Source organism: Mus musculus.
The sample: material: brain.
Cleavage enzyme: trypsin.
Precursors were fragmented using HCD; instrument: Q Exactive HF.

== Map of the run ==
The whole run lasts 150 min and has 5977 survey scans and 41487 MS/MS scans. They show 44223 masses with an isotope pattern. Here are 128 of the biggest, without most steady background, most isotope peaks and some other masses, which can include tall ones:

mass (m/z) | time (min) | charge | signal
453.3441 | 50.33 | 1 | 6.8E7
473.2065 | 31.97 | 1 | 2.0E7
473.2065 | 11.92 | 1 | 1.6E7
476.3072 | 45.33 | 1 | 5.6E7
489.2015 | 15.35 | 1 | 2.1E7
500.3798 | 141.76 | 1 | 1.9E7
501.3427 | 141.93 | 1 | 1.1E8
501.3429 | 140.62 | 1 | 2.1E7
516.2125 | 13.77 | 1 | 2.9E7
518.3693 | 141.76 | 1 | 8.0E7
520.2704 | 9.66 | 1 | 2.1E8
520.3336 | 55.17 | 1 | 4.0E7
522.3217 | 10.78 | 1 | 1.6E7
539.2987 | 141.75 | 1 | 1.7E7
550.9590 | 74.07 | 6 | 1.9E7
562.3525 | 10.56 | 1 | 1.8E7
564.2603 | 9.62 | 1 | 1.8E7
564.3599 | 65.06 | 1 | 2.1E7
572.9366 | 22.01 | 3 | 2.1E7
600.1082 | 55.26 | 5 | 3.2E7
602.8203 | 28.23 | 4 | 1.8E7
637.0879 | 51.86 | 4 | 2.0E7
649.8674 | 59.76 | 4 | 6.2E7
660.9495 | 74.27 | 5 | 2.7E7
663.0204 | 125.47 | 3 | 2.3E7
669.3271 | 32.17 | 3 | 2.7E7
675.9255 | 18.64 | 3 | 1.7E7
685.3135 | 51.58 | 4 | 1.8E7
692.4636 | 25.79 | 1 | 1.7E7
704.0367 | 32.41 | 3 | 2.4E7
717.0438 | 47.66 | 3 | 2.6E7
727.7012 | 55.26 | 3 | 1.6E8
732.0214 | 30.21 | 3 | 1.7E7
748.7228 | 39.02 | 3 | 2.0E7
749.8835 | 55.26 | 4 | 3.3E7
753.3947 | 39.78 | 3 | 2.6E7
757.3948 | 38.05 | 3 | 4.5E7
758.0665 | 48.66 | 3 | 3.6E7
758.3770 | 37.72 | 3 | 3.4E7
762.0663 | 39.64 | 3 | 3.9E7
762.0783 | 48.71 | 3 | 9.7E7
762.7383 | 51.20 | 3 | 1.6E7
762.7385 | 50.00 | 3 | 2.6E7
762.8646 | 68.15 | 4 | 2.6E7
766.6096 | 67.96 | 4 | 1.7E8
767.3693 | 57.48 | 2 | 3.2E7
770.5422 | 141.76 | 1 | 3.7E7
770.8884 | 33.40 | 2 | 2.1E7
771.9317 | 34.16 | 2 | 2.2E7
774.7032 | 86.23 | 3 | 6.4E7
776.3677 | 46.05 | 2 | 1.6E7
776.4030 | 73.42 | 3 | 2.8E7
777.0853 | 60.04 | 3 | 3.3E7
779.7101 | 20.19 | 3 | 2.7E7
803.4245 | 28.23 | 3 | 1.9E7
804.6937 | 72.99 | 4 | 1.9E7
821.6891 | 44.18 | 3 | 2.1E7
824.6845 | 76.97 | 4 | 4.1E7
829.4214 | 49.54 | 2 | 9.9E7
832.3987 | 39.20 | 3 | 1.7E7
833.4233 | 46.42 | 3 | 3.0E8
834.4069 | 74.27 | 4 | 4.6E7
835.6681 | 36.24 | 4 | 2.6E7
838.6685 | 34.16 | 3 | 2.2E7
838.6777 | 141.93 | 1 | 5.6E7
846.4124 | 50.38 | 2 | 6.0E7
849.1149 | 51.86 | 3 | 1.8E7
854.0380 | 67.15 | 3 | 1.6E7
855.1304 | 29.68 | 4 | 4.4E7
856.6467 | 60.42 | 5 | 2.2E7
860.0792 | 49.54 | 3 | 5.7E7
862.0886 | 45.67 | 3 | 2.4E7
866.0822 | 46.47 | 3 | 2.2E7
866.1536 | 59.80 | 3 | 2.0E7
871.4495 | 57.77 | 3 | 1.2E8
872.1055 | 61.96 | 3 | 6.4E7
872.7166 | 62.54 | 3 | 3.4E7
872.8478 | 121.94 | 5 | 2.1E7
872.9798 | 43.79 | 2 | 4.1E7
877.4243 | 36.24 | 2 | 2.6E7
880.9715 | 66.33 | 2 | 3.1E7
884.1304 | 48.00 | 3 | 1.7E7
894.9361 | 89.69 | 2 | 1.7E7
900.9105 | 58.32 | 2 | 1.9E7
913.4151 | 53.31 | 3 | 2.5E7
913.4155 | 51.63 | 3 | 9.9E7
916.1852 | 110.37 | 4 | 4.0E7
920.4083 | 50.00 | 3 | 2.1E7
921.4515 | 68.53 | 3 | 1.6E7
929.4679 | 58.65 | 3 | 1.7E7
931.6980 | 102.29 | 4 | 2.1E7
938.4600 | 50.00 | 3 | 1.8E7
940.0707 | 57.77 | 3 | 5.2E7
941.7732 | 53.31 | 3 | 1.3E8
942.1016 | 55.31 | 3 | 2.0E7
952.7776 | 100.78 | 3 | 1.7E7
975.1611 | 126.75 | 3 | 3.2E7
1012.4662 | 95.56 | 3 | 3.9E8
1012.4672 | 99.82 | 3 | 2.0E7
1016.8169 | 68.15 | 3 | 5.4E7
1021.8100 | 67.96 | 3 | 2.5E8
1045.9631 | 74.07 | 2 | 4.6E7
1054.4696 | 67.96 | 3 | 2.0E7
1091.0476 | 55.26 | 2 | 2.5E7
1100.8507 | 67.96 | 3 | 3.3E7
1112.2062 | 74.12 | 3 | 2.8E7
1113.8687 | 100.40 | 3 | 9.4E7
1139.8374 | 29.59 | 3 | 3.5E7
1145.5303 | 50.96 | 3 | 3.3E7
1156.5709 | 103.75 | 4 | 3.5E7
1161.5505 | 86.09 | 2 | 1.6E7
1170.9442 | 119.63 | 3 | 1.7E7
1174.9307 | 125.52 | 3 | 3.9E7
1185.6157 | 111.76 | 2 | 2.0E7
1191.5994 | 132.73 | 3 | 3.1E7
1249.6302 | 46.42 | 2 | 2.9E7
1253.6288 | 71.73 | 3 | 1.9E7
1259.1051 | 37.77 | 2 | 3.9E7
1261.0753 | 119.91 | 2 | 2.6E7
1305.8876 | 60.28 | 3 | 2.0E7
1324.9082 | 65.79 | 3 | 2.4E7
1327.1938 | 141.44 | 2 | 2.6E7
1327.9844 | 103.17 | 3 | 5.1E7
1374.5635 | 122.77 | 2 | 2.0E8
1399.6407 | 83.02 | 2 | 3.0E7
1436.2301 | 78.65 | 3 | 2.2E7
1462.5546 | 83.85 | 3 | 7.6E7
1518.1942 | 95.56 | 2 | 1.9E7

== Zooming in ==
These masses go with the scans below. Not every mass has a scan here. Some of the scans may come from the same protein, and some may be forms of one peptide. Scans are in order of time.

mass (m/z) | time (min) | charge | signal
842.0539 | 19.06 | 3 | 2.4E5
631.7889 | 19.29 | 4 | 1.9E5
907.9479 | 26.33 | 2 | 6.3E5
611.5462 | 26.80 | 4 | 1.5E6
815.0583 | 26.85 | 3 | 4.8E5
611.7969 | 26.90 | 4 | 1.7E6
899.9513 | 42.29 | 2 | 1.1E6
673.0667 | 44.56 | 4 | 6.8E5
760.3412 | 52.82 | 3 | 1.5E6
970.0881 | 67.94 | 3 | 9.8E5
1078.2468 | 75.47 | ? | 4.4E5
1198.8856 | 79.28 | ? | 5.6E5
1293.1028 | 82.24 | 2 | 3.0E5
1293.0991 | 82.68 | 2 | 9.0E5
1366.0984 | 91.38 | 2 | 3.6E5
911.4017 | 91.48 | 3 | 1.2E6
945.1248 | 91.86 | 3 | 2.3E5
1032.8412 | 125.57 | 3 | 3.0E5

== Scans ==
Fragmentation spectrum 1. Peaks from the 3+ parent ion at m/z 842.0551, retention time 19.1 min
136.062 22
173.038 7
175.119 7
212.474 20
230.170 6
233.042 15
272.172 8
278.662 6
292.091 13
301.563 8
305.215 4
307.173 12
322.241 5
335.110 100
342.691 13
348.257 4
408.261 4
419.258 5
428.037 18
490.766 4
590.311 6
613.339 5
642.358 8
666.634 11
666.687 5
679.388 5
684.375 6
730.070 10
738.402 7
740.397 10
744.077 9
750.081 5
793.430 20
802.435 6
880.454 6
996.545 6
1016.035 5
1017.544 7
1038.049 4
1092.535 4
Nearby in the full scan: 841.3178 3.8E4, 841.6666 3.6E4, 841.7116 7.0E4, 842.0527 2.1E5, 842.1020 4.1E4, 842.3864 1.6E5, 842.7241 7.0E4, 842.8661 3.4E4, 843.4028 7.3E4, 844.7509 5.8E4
Fragment annotation: 175.119 (y(1)), 272.172 (y(2)), 740.397 (y(6)), 419.258 (b(2)), 278.662 (b(3)(2+)), 613.339 (b(4)), 307.173 (b(4)(2+)), 684.375 (b(5)), 342.691 (b(5)(2+)), 880.454 (y(8)-H3PO4), 1092.535 (y(10)-H3PO4), 490.766 (b(8)-H3PO4(2+)), 305.215 (whole tag)
ID: [+304.2071]-GGHGAINS[+79.9663]PSAPDAS[+79.9663]PPHHPR selected as M+1
ID confidence: 70%
Other possibilities: [+304.2071]-GGHGAINSPS[+79.9663]APDAS[+79.9663]PPHHPR selected as M+1, probability 5%; something else, probability 25%
Source protein: non-specific serine/threonine protein kinase (Lmtk3, A0A3B2WCD2), if the peptide is right

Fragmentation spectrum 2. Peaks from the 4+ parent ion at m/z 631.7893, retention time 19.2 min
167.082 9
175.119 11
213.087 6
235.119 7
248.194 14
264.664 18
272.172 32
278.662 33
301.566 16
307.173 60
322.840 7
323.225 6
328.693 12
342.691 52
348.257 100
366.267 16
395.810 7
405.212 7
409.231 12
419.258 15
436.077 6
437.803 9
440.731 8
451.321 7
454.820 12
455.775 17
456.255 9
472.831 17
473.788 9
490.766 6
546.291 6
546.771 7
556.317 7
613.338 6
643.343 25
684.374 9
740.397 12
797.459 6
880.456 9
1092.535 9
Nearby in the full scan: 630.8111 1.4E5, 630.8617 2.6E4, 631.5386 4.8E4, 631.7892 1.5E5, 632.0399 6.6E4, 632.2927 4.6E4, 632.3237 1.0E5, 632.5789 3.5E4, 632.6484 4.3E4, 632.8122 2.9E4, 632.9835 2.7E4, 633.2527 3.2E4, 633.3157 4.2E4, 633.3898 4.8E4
Fragment annotation: 175.119 (y(1)), 272.172 (y(2)), 409.231 (y(3)), 546.291 (y(4)), 643.343 (y(5)), 740.397 (y(6)), 419.258 (b(2)), 556.317 (b(3)), 278.662 (b(3)(2+)), 613.338 (b(4)), 307.173 (b(4)(2+)), 684.374 (b(5)), 342.691 (b(5)(2+)), 797.459 (b(6)), 456.255 (b(7)(2+)), 405.212 (y(7)-H3PO4(2+)), 880.456 (y(8)-H3PO4), 440.731 (y(8)-H3PO4(2+)), 1092.535 (y(10)-H3PO4), 546.771 (y(10)-H3PO4(2+)), 490.766 (b(8)-H3PO4(2+)), 213.087 (PD internal), 235.119 (PH internal)
ID: [+304.2071]-GGHGAINS[+79.9663]PSAPDAS[+79.9663]PPHHPR selected as M+1
ID confidence: 95%
Source protein: non-specific serine/threonine protein kinase (Lmtk3, A0A3B2WCD2)

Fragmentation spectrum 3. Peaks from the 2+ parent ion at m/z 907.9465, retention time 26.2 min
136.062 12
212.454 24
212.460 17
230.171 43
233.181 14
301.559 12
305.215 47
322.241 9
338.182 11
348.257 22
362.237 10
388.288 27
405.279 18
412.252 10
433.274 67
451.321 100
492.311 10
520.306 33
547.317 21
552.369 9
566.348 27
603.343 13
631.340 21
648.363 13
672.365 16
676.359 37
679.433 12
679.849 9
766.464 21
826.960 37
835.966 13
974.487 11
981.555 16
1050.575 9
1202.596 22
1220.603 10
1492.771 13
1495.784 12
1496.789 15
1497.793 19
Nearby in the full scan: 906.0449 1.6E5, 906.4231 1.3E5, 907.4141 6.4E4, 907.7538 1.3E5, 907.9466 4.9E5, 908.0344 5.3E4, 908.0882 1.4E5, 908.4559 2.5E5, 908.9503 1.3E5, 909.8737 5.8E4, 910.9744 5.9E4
Fragment annotation: 451.321 (y(1)), 566.348 (y(2)), 679.433 (y(3)), 766.464 (y(4)), 981.555 (y(6)), 433.274 (b(1)), 520.306 (b(2)), 1050.575 (y(7)-H3PO4), 603.343 (b(3)-CH4SO), 405.279 (a(1)), 492.311 (a(2)), 305.215 (whole tag)
ID: [+304.2071]-QSM[+15.9949]S[+79.9663]SQSLDK[+304.2071]
ID confidence: 95%
Source protein: Amyloid-beta A4 precursor protein-binding family A member 1 (Apba1, B2RUJ5)

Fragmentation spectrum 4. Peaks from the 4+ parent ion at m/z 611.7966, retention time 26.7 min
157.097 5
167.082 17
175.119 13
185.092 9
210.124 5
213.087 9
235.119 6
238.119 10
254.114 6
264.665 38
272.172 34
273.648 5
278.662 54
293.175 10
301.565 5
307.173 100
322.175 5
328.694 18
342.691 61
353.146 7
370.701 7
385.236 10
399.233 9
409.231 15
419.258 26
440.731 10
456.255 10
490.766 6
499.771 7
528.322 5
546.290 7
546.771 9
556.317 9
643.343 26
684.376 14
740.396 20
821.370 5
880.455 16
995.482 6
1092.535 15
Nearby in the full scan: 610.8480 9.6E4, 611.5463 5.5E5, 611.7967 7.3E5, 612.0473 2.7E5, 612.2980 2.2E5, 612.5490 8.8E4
Fragment annotation: 175.119 (y(1)), 272.172 (y(2)), 409.231 (y(3)), 546.290 (y(4)), 273.648 (y(4)(2+)), 643.343 (y(5)), 322.175 (y(5)(2+)), 740.396 (y(6)), 370.701 (y(6)(2+)), 419.258 (b(2)), 556.317 (b(3)), 278.662 (b(3)(2+)), 307.173 (b(4)(2+)), 684.376 (b(5)), 342.691 (b(5)(2+)), 399.233 (b(6)(2+)), 456.255 (b(7)(2+)), 499.771 (b(8)(2+)), 880.455 (y(8)-H3PO4), 440.731 (y(8)-H3PO4(2+)), 995.482 (y(9)-H3PO4), 1092.535 (y(10)-H3PO4), 546.771 (y(10)-H3PO4(2+)), 490.766 (b(8)-H2O(2+)), 528.322 (a(3)), 157.097 (SP-CO internal), 167.082 (SP-H2O internal), 185.092 (SP internal), 213.087 (PD internal), 235.119 (PH internal)
ID: [+304.2071]-GGHGAINSPSAPDAS[+79.9663]PPHHPR selected as M+1
ID confidence: 99%
Source protein: non-specific serine/threonine protein kinase (Lmtk3, A0A3B2WCD2)

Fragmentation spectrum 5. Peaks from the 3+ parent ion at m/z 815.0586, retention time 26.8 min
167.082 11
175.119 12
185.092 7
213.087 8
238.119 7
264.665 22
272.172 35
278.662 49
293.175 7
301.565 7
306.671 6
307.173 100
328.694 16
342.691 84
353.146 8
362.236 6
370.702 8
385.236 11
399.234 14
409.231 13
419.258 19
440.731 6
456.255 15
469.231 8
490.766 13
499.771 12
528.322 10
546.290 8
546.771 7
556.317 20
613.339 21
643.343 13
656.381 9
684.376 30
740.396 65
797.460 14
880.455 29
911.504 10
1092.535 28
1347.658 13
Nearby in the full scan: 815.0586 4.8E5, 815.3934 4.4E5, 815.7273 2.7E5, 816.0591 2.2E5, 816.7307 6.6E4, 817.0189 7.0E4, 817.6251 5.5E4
Fragment annotation: 175.119 (y(1)), 272.172 (y(2)), 409.231 (y(3)), 546.290 (y(4)), 643.343 (y(5)), 740.396 (y(6)), 370.702 (y(6)(2+)), 362.236 (b(1)), 419.258 (b(2)), 556.317 (b(3)), 278.662 (b(3)(2+)), 613.339 (b(4)), 307.173 (b(4)(2+)), 684.376 (b(5)), 342.691 (b(5)(2+)), 797.460 (b(6)), 399.234 (b(6)(2+)), 911.504 (b(7)), 456.255 (b(7)(2+)), 499.771 (b(8)(2+)), 880.455 (y(8)-H3PO4), 440.731 (y(8)-H3PO4(2+)), 1092.535 (y(10)-H3PO4), 546.771 (y(10)-H3PO4(2+)), 1347.658 (y(13)-H3PO4), 490.766 (b(8)-H2O(2+)), 528.322 (a(3)), 656.381 (a(5)), 167.082 (SP-H2O internal), 185.092 (SP internal), 213.087 (PD internal), 469.231 (PPHH internal)
ID: [+304.2071]-GGHGAINSPSAPDAS[+79.9663]PPHHPR
ID confidence: 99%
Source protein: non-specific serine/threonine protein kinase (Lmtk3, A0A3B2WCD2)

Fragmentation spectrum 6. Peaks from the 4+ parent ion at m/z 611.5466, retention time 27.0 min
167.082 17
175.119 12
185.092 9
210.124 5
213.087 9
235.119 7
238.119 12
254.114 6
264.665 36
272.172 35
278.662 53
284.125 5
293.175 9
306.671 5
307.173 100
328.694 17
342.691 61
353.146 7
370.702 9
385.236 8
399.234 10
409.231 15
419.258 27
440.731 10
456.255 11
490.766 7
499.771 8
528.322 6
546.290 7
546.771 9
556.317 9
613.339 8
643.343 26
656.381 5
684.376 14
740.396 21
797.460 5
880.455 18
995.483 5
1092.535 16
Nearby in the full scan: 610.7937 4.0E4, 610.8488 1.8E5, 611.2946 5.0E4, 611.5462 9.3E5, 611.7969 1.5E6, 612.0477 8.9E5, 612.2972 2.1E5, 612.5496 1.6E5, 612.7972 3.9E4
Same neutral mass as scan 5, in a different charge state and at about the same time. Shared peaks include that scan's b(8)(2+), y(1), y(2), y(3), y(4), y(5), y(6) and y(6)(2+).
Fragment annotation: 175.119 (y(1)), 272.172 (y(2)), 409.231 (y(3)), 546.290 (y(4)), 643.343 (y(5)), 740.396 (y(6)), 370.702 (y(6)(2+)), 419.258 (b(2)), 556.317 (b(3)), 278.662 (b(3)(2+)), 613.339 (b(4)), 307.173 (b(4)(2+)), 684.376 (b(5)), 342.691 (b(5)(2+)), 797.460 (b(6)), 399.234 (b(6)(2+)), 456.255 (b(7)(2+)), 499.771 (b(8)(2+)), 880.455 (y(8)-H3PO4), 440.731 (y(8)-H3PO4(2+)), 995.483 (y(9)-H3PO4), 1092.535 (y(10)-H3PO4), 546.771 (y(10)-H3PO4(2+)), 490.766 (b(8)-H2O(2+)), 528.322 (a(3)), 656.381 (a(5)), 167.082 (SP-H2O internal), 185.092 (SP internal), 213.087 (PD internal), 235.119 (PH internal), 284.125 (APD internal)
ID: [+304.2071]-GGHGAINSPSAPDAS[+79.9663]PPHHPR
ID confidence: 99%
Source protein: non-specific serine/threonine protein kinase (Lmtk3, A0A3B2WCD2)

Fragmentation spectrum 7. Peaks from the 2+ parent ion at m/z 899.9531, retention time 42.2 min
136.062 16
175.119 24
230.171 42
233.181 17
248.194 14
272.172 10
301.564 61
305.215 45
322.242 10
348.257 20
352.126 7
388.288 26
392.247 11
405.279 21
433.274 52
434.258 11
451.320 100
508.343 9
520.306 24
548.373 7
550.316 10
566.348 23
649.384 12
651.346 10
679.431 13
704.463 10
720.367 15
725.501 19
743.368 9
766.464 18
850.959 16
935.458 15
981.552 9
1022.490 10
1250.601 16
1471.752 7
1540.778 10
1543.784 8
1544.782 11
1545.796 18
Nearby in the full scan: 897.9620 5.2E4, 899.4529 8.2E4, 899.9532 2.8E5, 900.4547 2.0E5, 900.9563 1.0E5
Against scan 3, this peptide measures about 15.99 Da lighter. Shared peaks include scan 3's b(1), b(2), y(1), y(2), y(3), y(4) and y(6).
Fragment annotation: 451.320 (y(1)), 566.348 (y(2)), 679.431 (y(3)), 766.464 (y(4)), 981.552 (y(6)), 433.274 (b(1)), 520.306 (b(2)), 651.346 (b(3)), 720.367 (b(4)-H3PO4), 935.458 (b(6)-H3PO4), 1022.490 (b(7)-H3PO4), 1250.601 (b(9)-H3PO4), 405.279 (a(1)), 850.959 (parent-H3PO4(2+)), 305.215 (whole tag)
ID: [+304.2071]-QSMS[+79.9663]SQSLDK[+304.2071]
ID confidence: 98%
Source protein: Amyloid-beta A4 precursor protein-binding family A member 1 (Apba1, B2RUJ5)

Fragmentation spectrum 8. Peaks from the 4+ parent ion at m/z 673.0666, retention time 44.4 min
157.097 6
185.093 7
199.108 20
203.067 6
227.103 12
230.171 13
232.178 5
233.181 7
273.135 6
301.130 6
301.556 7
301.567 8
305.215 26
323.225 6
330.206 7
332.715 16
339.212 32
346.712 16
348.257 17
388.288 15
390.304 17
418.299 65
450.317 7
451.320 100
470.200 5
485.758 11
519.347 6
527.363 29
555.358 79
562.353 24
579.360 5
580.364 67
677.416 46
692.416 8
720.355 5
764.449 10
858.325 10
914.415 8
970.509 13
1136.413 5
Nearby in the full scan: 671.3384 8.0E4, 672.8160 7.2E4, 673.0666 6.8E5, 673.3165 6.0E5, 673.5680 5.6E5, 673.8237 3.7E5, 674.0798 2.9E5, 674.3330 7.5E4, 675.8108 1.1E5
Fragment annotation: 451.320 (y(1)), 580.364 (y(2)), 677.416 (y(3)), 339.212 (y(3)(2+)), 764.449 (y(4)), 418.299 (b(1)), 555.358 (b(2)), 692.416 (b(3)), 346.712 (b(3)(2+)), 970.509 (b(5)), 485.758 (b(5)(2+)), 562.353 (y(2)-H2O), 330.206 (y(3)-H2O(2+)), 720.355 (b(9)-H3PO4(2+)), 914.415 (b(13)-H3PO4(2+)), 390.304 (a(1)), 527.363 (a(2)), 157.097 (SP-CO internal), 185.093 (SP internal), 199.108 (PE-CO internal), 203.067 (SD internal), 227.103 (PE internal), 273.135 (HY-CO internal), 301.130 (HY internal), 305.215 (whole tag)
ID: [+304.2071]-LHHYDERS[+79.9663]DGESDSPEK[+304.2071]
ID confidence: 95%
Other possibilities: [+304.2071]-LHHYDERSDGES[+79.9663]DSPEK[+304.2071], probability 5%
Source protein: Amyloid-beta A4 precursor protein-binding family A member 1 (Apba1, B2RUJ5)

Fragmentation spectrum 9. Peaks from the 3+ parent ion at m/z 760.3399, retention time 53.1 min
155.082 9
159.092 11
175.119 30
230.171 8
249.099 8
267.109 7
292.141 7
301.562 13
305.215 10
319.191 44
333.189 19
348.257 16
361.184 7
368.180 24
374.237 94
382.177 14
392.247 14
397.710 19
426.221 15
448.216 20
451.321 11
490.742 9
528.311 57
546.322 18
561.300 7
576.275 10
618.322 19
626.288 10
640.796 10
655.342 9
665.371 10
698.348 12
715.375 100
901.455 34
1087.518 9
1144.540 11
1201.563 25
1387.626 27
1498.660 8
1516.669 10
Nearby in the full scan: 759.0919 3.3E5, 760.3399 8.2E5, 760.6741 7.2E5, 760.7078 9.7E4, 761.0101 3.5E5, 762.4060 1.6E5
Fragment annotation: 175.119 (y(1)), 361.184 (y(3)), 448.216 (y(4)), 561.300 (y(5)), 618.322 (y(6)), 715.375 (y(7)), 901.455 (y(8)), 1087.518 (y(10)), 1144.540 (y(11)), 1201.563 (y(12)), 1387.626 (y(14)), 1516.669 (y(15)), 626.288 (b(3)), 382.177 (b(4)(2+)), 698.348 (y(7)-NH3), 1498.660 (y(15)-H2O), 528.311 (b(3)-H3PO4), 665.371 (b(4)-H3PO4), 333.189 (b(4)-H3PO4(2+)), 397.710 (b(5)-H3PO4(2+)), 426.221 (b(6)-H3PO4(2+)), 490.742 (b(7)-H3PO4(2+)), 576.275 (b(10)-H3PO4(2+)), 640.796 (b(11)-H3PO4(2+)), 155.082 (PG internal), 249.099 (HE-H2O internal), 267.109 (HE internal), 292.141 (PGH internal), 159.092 (imm. W), 305.215 (whole tag)
ID: [+304.2071]-S[+79.9663]PGHEGEGGGEWPGISGER
ID confidence: 99%
Source protein: non-specific serine/threonine protein kinase (Lmtk3, A0A3B2WCD2)

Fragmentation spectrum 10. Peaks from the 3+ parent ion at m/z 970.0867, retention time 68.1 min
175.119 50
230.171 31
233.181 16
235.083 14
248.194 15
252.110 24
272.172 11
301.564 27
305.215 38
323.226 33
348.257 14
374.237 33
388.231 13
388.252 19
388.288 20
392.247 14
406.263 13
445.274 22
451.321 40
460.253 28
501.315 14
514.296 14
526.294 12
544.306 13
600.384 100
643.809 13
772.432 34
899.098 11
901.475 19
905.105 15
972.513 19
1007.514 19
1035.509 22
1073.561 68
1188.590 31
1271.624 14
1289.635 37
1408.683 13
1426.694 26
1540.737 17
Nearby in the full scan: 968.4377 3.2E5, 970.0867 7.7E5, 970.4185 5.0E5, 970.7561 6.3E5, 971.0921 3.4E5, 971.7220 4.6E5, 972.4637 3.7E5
Fragment annotation: 175.119 (y(1)), 388.231 (y(4)), 501.315 (y(5)), 600.384 (y(6)), 772.432 (y(8)), 901.475 (y(9)), 972.513 (y(10)), 1073.561 (y(11)), 1188.590 (y(12)), 1289.635 (y(13)), 1426.694 (y(14)), 1540.737 (y(15)), 1271.624 (y(13)-H2O), 1408.683 (y(14)-H2O), 445.274 (b(2)-H3PO4), 252.110 (HN internal), 305.215 (whole tag)
ID: [+304.2071]-S[+79.9663]ASTES[+79.9663]GFHNHTDTAEGDVLAAAR
ID confidence: 20%
Other possibilities: [+304.2071]-SAS[+79.9663]TES[+79.9663]GFHNHTDTAEGDVLAAAR, probability 20%; [+304.2071]-SAS[+79.9663]T[+79.9663]ESGFHNHTDTAEGDVLAAAR, probability 20%; [+304.2071]-S[+79.9663]AST[+79.9663]ESGFHNHTDTAEGDVLAAAR, probability 15%; something else, probability 25%
Source protein: Amyloid-beta A4 precursor protein-binding family A member 1 (Apba1, B2RUJ5), if the peptide is right

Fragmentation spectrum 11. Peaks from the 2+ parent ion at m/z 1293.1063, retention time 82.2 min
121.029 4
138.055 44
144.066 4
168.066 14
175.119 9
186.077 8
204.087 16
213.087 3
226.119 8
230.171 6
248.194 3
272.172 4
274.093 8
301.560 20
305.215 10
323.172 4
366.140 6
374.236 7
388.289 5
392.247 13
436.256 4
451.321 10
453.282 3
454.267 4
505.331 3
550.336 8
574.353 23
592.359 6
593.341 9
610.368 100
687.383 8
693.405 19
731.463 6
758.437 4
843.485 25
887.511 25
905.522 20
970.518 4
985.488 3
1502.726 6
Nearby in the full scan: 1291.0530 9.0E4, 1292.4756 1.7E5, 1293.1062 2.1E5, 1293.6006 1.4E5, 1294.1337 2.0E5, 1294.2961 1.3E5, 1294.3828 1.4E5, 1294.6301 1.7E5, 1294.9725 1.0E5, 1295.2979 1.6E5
Fragment annotation: 175.119 (y(1)), 610.368 (y(5)), 985.488 (y(8)), 392.247 (b(1)), 505.331 (b(2)), 593.341 (y(5)-NH3), 693.405 (y(6)-H3PO4), 887.511 (y(8)-H3PO4), 574.353 (b(3)-H3PO4), 758.437 (b(5)-H3PO4), 970.518 (b(7)-H3PO4), 1502.726 (b(13)-H3PO4), 213.087 (PD internal), 226.119 (PQ internal), 323.172 (PPQ internal), 436.256 (PPQL internal), 305.215 (whole tag)
ID: [+304.2071]-SLS[+79.9663]PSPDSSTAADPPT[+79.9663]PPQLR
ID confidence: 60%
Other possibilities: [+304.2071]-SLSPS[+79.9663]PDSSTAADPPT[+79.9663]PPQLR, probability 25%; something else, probability 15%
Source protein: Pleckstrin homology domain containing, family A member 5 (Plekha5, E9Q6H8)

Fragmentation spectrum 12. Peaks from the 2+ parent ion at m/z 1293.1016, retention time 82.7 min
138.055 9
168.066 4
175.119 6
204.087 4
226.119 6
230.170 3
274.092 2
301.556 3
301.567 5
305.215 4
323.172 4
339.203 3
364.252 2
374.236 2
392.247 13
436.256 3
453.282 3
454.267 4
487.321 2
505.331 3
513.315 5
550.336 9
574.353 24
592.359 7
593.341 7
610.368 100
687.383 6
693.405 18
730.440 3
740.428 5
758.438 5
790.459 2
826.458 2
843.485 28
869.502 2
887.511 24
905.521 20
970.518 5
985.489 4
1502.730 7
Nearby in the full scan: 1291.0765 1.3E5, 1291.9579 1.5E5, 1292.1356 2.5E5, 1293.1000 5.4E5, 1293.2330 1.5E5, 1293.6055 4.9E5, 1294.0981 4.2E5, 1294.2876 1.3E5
Fragment annotation: 175.119 (y(1)), 513.315 (y(4)), 610.368 (y(5)), 985.489 (y(8)), 392.247 (b(1)), 505.331 (b(2)), 593.341 (y(5)-NH3), 693.405 (y(6)-H3PO4), 790.459 (y(7)-H3PO4), 887.511 (y(8)-H3PO4), 487.321 (b(2)-H2O), 574.353 (b(3)-H3PO4), 758.438 (b(5)-H3PO4), 970.518 (b(7)-H3PO4), 1502.730 (b(13)-H3PO4), 364.252 (a(1)), 226.119 (PQ internal), 323.172 (PPQ internal), 339.203 (PQL internal), 436.256 (PPQL internal), 305.215 (whole tag)
ID: [+304.2071]-SLS[+79.9663]PSPDSSTAADPPT[+79.9663]PPQLR
ID confidence: 60%
Other possibilities: [+304.2071]-SLSPS[+79.9663]PDSSTAADPPT[+79.9663]PPQLR, probability 35%
Source protein: Pleckstrin homology domain containing, family A member 5 (Plekha5, E9Q6H8)

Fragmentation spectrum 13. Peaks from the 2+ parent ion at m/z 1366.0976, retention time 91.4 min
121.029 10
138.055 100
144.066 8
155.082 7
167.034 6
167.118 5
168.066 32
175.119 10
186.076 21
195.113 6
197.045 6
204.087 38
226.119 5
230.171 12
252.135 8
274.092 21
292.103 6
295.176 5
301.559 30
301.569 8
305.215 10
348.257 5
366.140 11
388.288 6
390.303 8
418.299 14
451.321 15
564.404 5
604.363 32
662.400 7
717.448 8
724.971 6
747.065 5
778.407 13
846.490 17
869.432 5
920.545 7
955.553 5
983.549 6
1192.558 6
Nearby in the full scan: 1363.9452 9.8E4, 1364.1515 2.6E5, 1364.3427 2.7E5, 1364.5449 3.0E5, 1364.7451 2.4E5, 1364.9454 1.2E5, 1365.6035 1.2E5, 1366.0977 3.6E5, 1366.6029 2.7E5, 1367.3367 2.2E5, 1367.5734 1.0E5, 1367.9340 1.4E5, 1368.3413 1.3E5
Fragment annotation: 175.119 (y(1)), 778.407 (y(8)), 418.299 (b(1)), 604.363 (b(3)), 717.448 (b(4)), 846.490 (b(5)), 983.549 (b(6)), 390.303 (a(1)), 955.553 (a(6)), 305.215 (whole tag)
ID: [+304.2071]-LADLEHS[+79.9663]SGES[+79.9663]SFESTGTGLSR
ID confidence: 15%
Other possibilities: [+304.2071]-LADLEHS[+79.9663]SGESS[+79.9663]FESTGTGLSR, probability 15%; [+304.2071]-LADLEHSS[+79.9663]GES[+79.9663]SFESTGTGLSR, probability 15%; [+304.2071]-LADLEHSS[+79.9663]GESS[+79.9663]FESTGTGLSR, probability 15%; something else, probability 40%
Source protein: Transcription factor HIVEP2 (Hivep2, Q3UHF7), if the peptide is right

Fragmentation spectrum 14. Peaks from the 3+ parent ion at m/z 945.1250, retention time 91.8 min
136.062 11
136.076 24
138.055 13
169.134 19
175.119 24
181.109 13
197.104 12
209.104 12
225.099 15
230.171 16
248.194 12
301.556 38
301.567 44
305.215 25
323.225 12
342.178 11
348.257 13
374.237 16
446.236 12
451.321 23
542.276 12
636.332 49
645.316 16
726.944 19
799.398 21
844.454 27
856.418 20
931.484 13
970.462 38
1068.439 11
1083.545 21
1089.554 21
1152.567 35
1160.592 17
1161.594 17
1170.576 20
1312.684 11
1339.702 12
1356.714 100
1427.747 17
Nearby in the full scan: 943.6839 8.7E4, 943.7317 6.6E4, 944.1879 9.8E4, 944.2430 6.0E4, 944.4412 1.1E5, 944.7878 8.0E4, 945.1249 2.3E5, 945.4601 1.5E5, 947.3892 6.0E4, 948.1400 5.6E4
Fragment annotation: 175.119 (y(1)), 446.236 (y(4)), 844.454 (y(8)), 931.484 (y(9)), 1089.554 (y(11)), 1160.592 (y(12)), 1356.714 (y(14)), 1427.747 (y(15)), 1068.439 (b(6)), 342.178 (y(3)-NH3), 636.332 (b(3)-H3PO4), 799.398 (b(4)-H3PO4), 856.418 (b(5)-H3PO4), 970.462 (b(6)-H3PO4), 1083.545 (b(7)-H3PO4), 1170.576 (b(8)-H3PO4), 181.109 (HA-CO internal), 197.104 (SH-CO internal), 209.104 (HA internal), 225.099 (SH internal), 136.076 (imm. Y), 305.215 (whole tag), 1161.594 (y(12) isotope)
ID: [+304.2071]-S[+79.9663]FDYGNLSHAPVAGTSPSTLSPSR selected as M+1
ID confidence: 99%
Source protein: Transcription factor HIVEP2 (Hivep2, Q3UHF7)

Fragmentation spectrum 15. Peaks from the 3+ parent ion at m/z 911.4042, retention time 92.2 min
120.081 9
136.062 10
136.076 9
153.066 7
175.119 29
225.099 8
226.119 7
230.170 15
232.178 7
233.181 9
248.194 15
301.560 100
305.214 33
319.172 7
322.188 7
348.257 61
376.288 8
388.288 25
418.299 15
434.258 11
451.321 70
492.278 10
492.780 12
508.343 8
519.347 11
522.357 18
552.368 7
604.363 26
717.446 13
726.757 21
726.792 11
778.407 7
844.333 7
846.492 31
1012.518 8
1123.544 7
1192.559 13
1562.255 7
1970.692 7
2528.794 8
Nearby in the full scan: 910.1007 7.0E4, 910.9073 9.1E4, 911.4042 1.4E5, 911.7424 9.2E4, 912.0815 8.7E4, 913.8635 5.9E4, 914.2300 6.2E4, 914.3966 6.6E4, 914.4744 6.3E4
Fragment annotation: 175.119 (y(1)), 778.407 (y(8)), 418.299 (b(1)), 604.363 (b(3)), 717.446 (b(4)), 846.492 (b(5)), 492.278 (b(6)(2+)), 1123.544 (y(11)-H3PO4), 120.081 (imm. F), 305.214 (whole tag), 492.780 (b(6)(2+) isotope)
ID: [+304.2071]-LADLEHS[+79.9663]SGESS[+79.9663]FESTGTGLSR selected as M+1
ID confidence: 25%
Other possibilities: [+304.2071]-LADLEHSSGES[+79.9663]S[+79.9663]FESTGTGLSR selected as M+1, probability 25%; [+304.2071]-LADLEHSS[+79.9663]GESS[+79.9663]FESTGTGLSR selected as M+1, probability 15%; [+304.2071]-LADLEHS[+79.9663]SGES[+79.9663]SFESTGTGLSR selected as M+1, probability 5%; something else, probability 30%
Source protein: Transcription factor HIVEP2 (Hivep2, Q3UHF7), if the peptide is right

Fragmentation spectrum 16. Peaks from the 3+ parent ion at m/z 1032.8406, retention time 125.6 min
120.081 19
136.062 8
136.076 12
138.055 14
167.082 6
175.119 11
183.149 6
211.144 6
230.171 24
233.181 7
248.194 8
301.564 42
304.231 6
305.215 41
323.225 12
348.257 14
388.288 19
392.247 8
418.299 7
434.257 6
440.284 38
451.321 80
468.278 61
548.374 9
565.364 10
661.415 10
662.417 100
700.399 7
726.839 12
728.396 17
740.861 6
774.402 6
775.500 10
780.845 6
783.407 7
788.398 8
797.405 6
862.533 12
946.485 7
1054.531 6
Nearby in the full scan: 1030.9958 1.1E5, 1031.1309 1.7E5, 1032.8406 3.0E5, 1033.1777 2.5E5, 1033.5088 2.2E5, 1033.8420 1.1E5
Fragment annotation: 451.321 (y(1)), 565.364 (y(2)), 662.417 (y(3)), 775.500 (y(4)), 862.533 (y(5)), 468.278 (b(1)), 728.396 (b(3)), 440.284 (a(1)), 700.399 (a(3)), 183.149 (LP-CO internal), 211.144 (LP internal), 120.081 (imm. F), 136.076 (imm. Y), 305.215 (whole tag)
ID: [+304.2071]-YPYS[+79.9663]S[+79.9663]RSQENILQGFSLPNK[+304.2071]
ID confidence: 20%
Other possibilities: [+304.2071]-YPYS[+79.9663]SRS[+79.9663]QENILQGFSLPNK[+304.2071], probability 20%; [+304.2071]-YPYSS[+79.9663]RS[+79.9663]QENILQGFSLPNK[+304.2071], probability 20%; [+304.2071]-YPYS[+79.9663]SRSQENILQGFS[+79.9663]LPNK[+304.2071], probability 10%; something else, probability 30%
Source protein: Leucine zipper protein 1 (Luzp1, Q8R4U7), if the peptide is right

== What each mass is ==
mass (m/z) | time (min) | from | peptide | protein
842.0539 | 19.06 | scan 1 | [+304.2071]-GGHGAINS[+79.9663]PSAPDAS[+79.9663]PPHHPR selected as M+1 (uncertain) | Lmtk3, if the peptide is right
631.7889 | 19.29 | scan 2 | [+304.2071]-GGHGAINS[+79.9663]PSAPDAS[+79.9663]PPHHPR selected as M+1 | Lmtk3
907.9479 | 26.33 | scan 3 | [+304.2071]-QSM[+15.9949]S[+79.9663]SQSLDK[+304.2071] | Apba1
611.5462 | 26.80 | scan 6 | [+304.2071]-GGHGAINSPSAPDAS[+79.9663]PPHHPR | Lmtk3
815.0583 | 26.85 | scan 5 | [+304.2071]-GGHGAINSPSAPDAS[+79.9663]PPHHPR | Lmtk3
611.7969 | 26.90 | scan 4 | [+304.2071]-GGHGAINSPSAPDAS[+79.9663]PPHHPR selected as M+1 | Lmtk3
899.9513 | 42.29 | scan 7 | [+304.2071]-QSMS[+79.9663]SQSLDK[+304.2071] | Apba1
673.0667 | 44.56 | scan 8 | [+304.2071]-LHHYDERS[+79.9663]DGESDSPEK[+304.2071] (site uncertain) | Apba1
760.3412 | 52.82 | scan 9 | [+304.2071]-S[+79.9663]PGHEGEGGGEWPGISGER | Lmtk3
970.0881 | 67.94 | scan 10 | [+304.2071]-S[+79.9663]ASTES[+79.9663]GFHNHTDTAEGDVLAAAR (only a guess) | Apba1, if the peptide is right
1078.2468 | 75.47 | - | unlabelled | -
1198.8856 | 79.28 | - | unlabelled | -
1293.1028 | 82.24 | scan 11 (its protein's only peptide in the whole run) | [+304.2071]-SLS[+79.9663]PSPDSSTAADPPT[+79.9663]PPQLR (site uncertain) | Plekha5 (rests on one peptide)
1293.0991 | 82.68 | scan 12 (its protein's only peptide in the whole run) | [+304.2071]-SLS[+79.9663]PSPDSSTAADPPT[+79.9663]PPQLR (site uncertain) | Plekha5 (rests on one peptide)
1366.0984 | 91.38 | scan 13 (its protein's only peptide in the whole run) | [+304.2071]-LADLEHS[+79.9663]SGES[+79.9663]SFESTGTGLSR (only a guess) | Hivep2, if the peptide is right (rests on one peptide)
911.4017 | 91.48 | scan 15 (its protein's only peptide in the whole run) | [+304.2071]-LADLEHS[+79.9663]SGESS[+79.9663]FESTGTGLSR selected as M+1 (only a guess) | Hivep2, if the peptide is right (rests on one peptide)
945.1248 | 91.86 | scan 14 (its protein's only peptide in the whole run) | [+304.2071]-S[+79.9663]FDYGNLSHAPVAGTSPSTLSPSR selected as M+1 | Hivep2 (rests on one peptide)
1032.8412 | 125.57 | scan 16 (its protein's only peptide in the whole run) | [+304.2071]-YPYS[+79.9663]S[+79.9663]RSQENILQGFSLPNK[+304.2071] (only a guess) | Luzp1, if the peptide is right (rests on one peptide)

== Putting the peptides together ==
- Scans 2, 4, 5, 6 and 9: 2 peptides of non-specific serine/threonine protein kinase (Lmtk3, A0A3B2WCD2). These scans cover residues 877-895 and 1287-1307 of its 1446 residues. Scan 1 may belong here too.
- Scans 3, 7 and 8: 2 peptides of Amyloid-beta A4 precursor protein-binding family A member 1 (Apba1, B2RUJ5). These scans cover residues 239-255 and 283-292 of its 842 residues. Scan 10 may belong here too.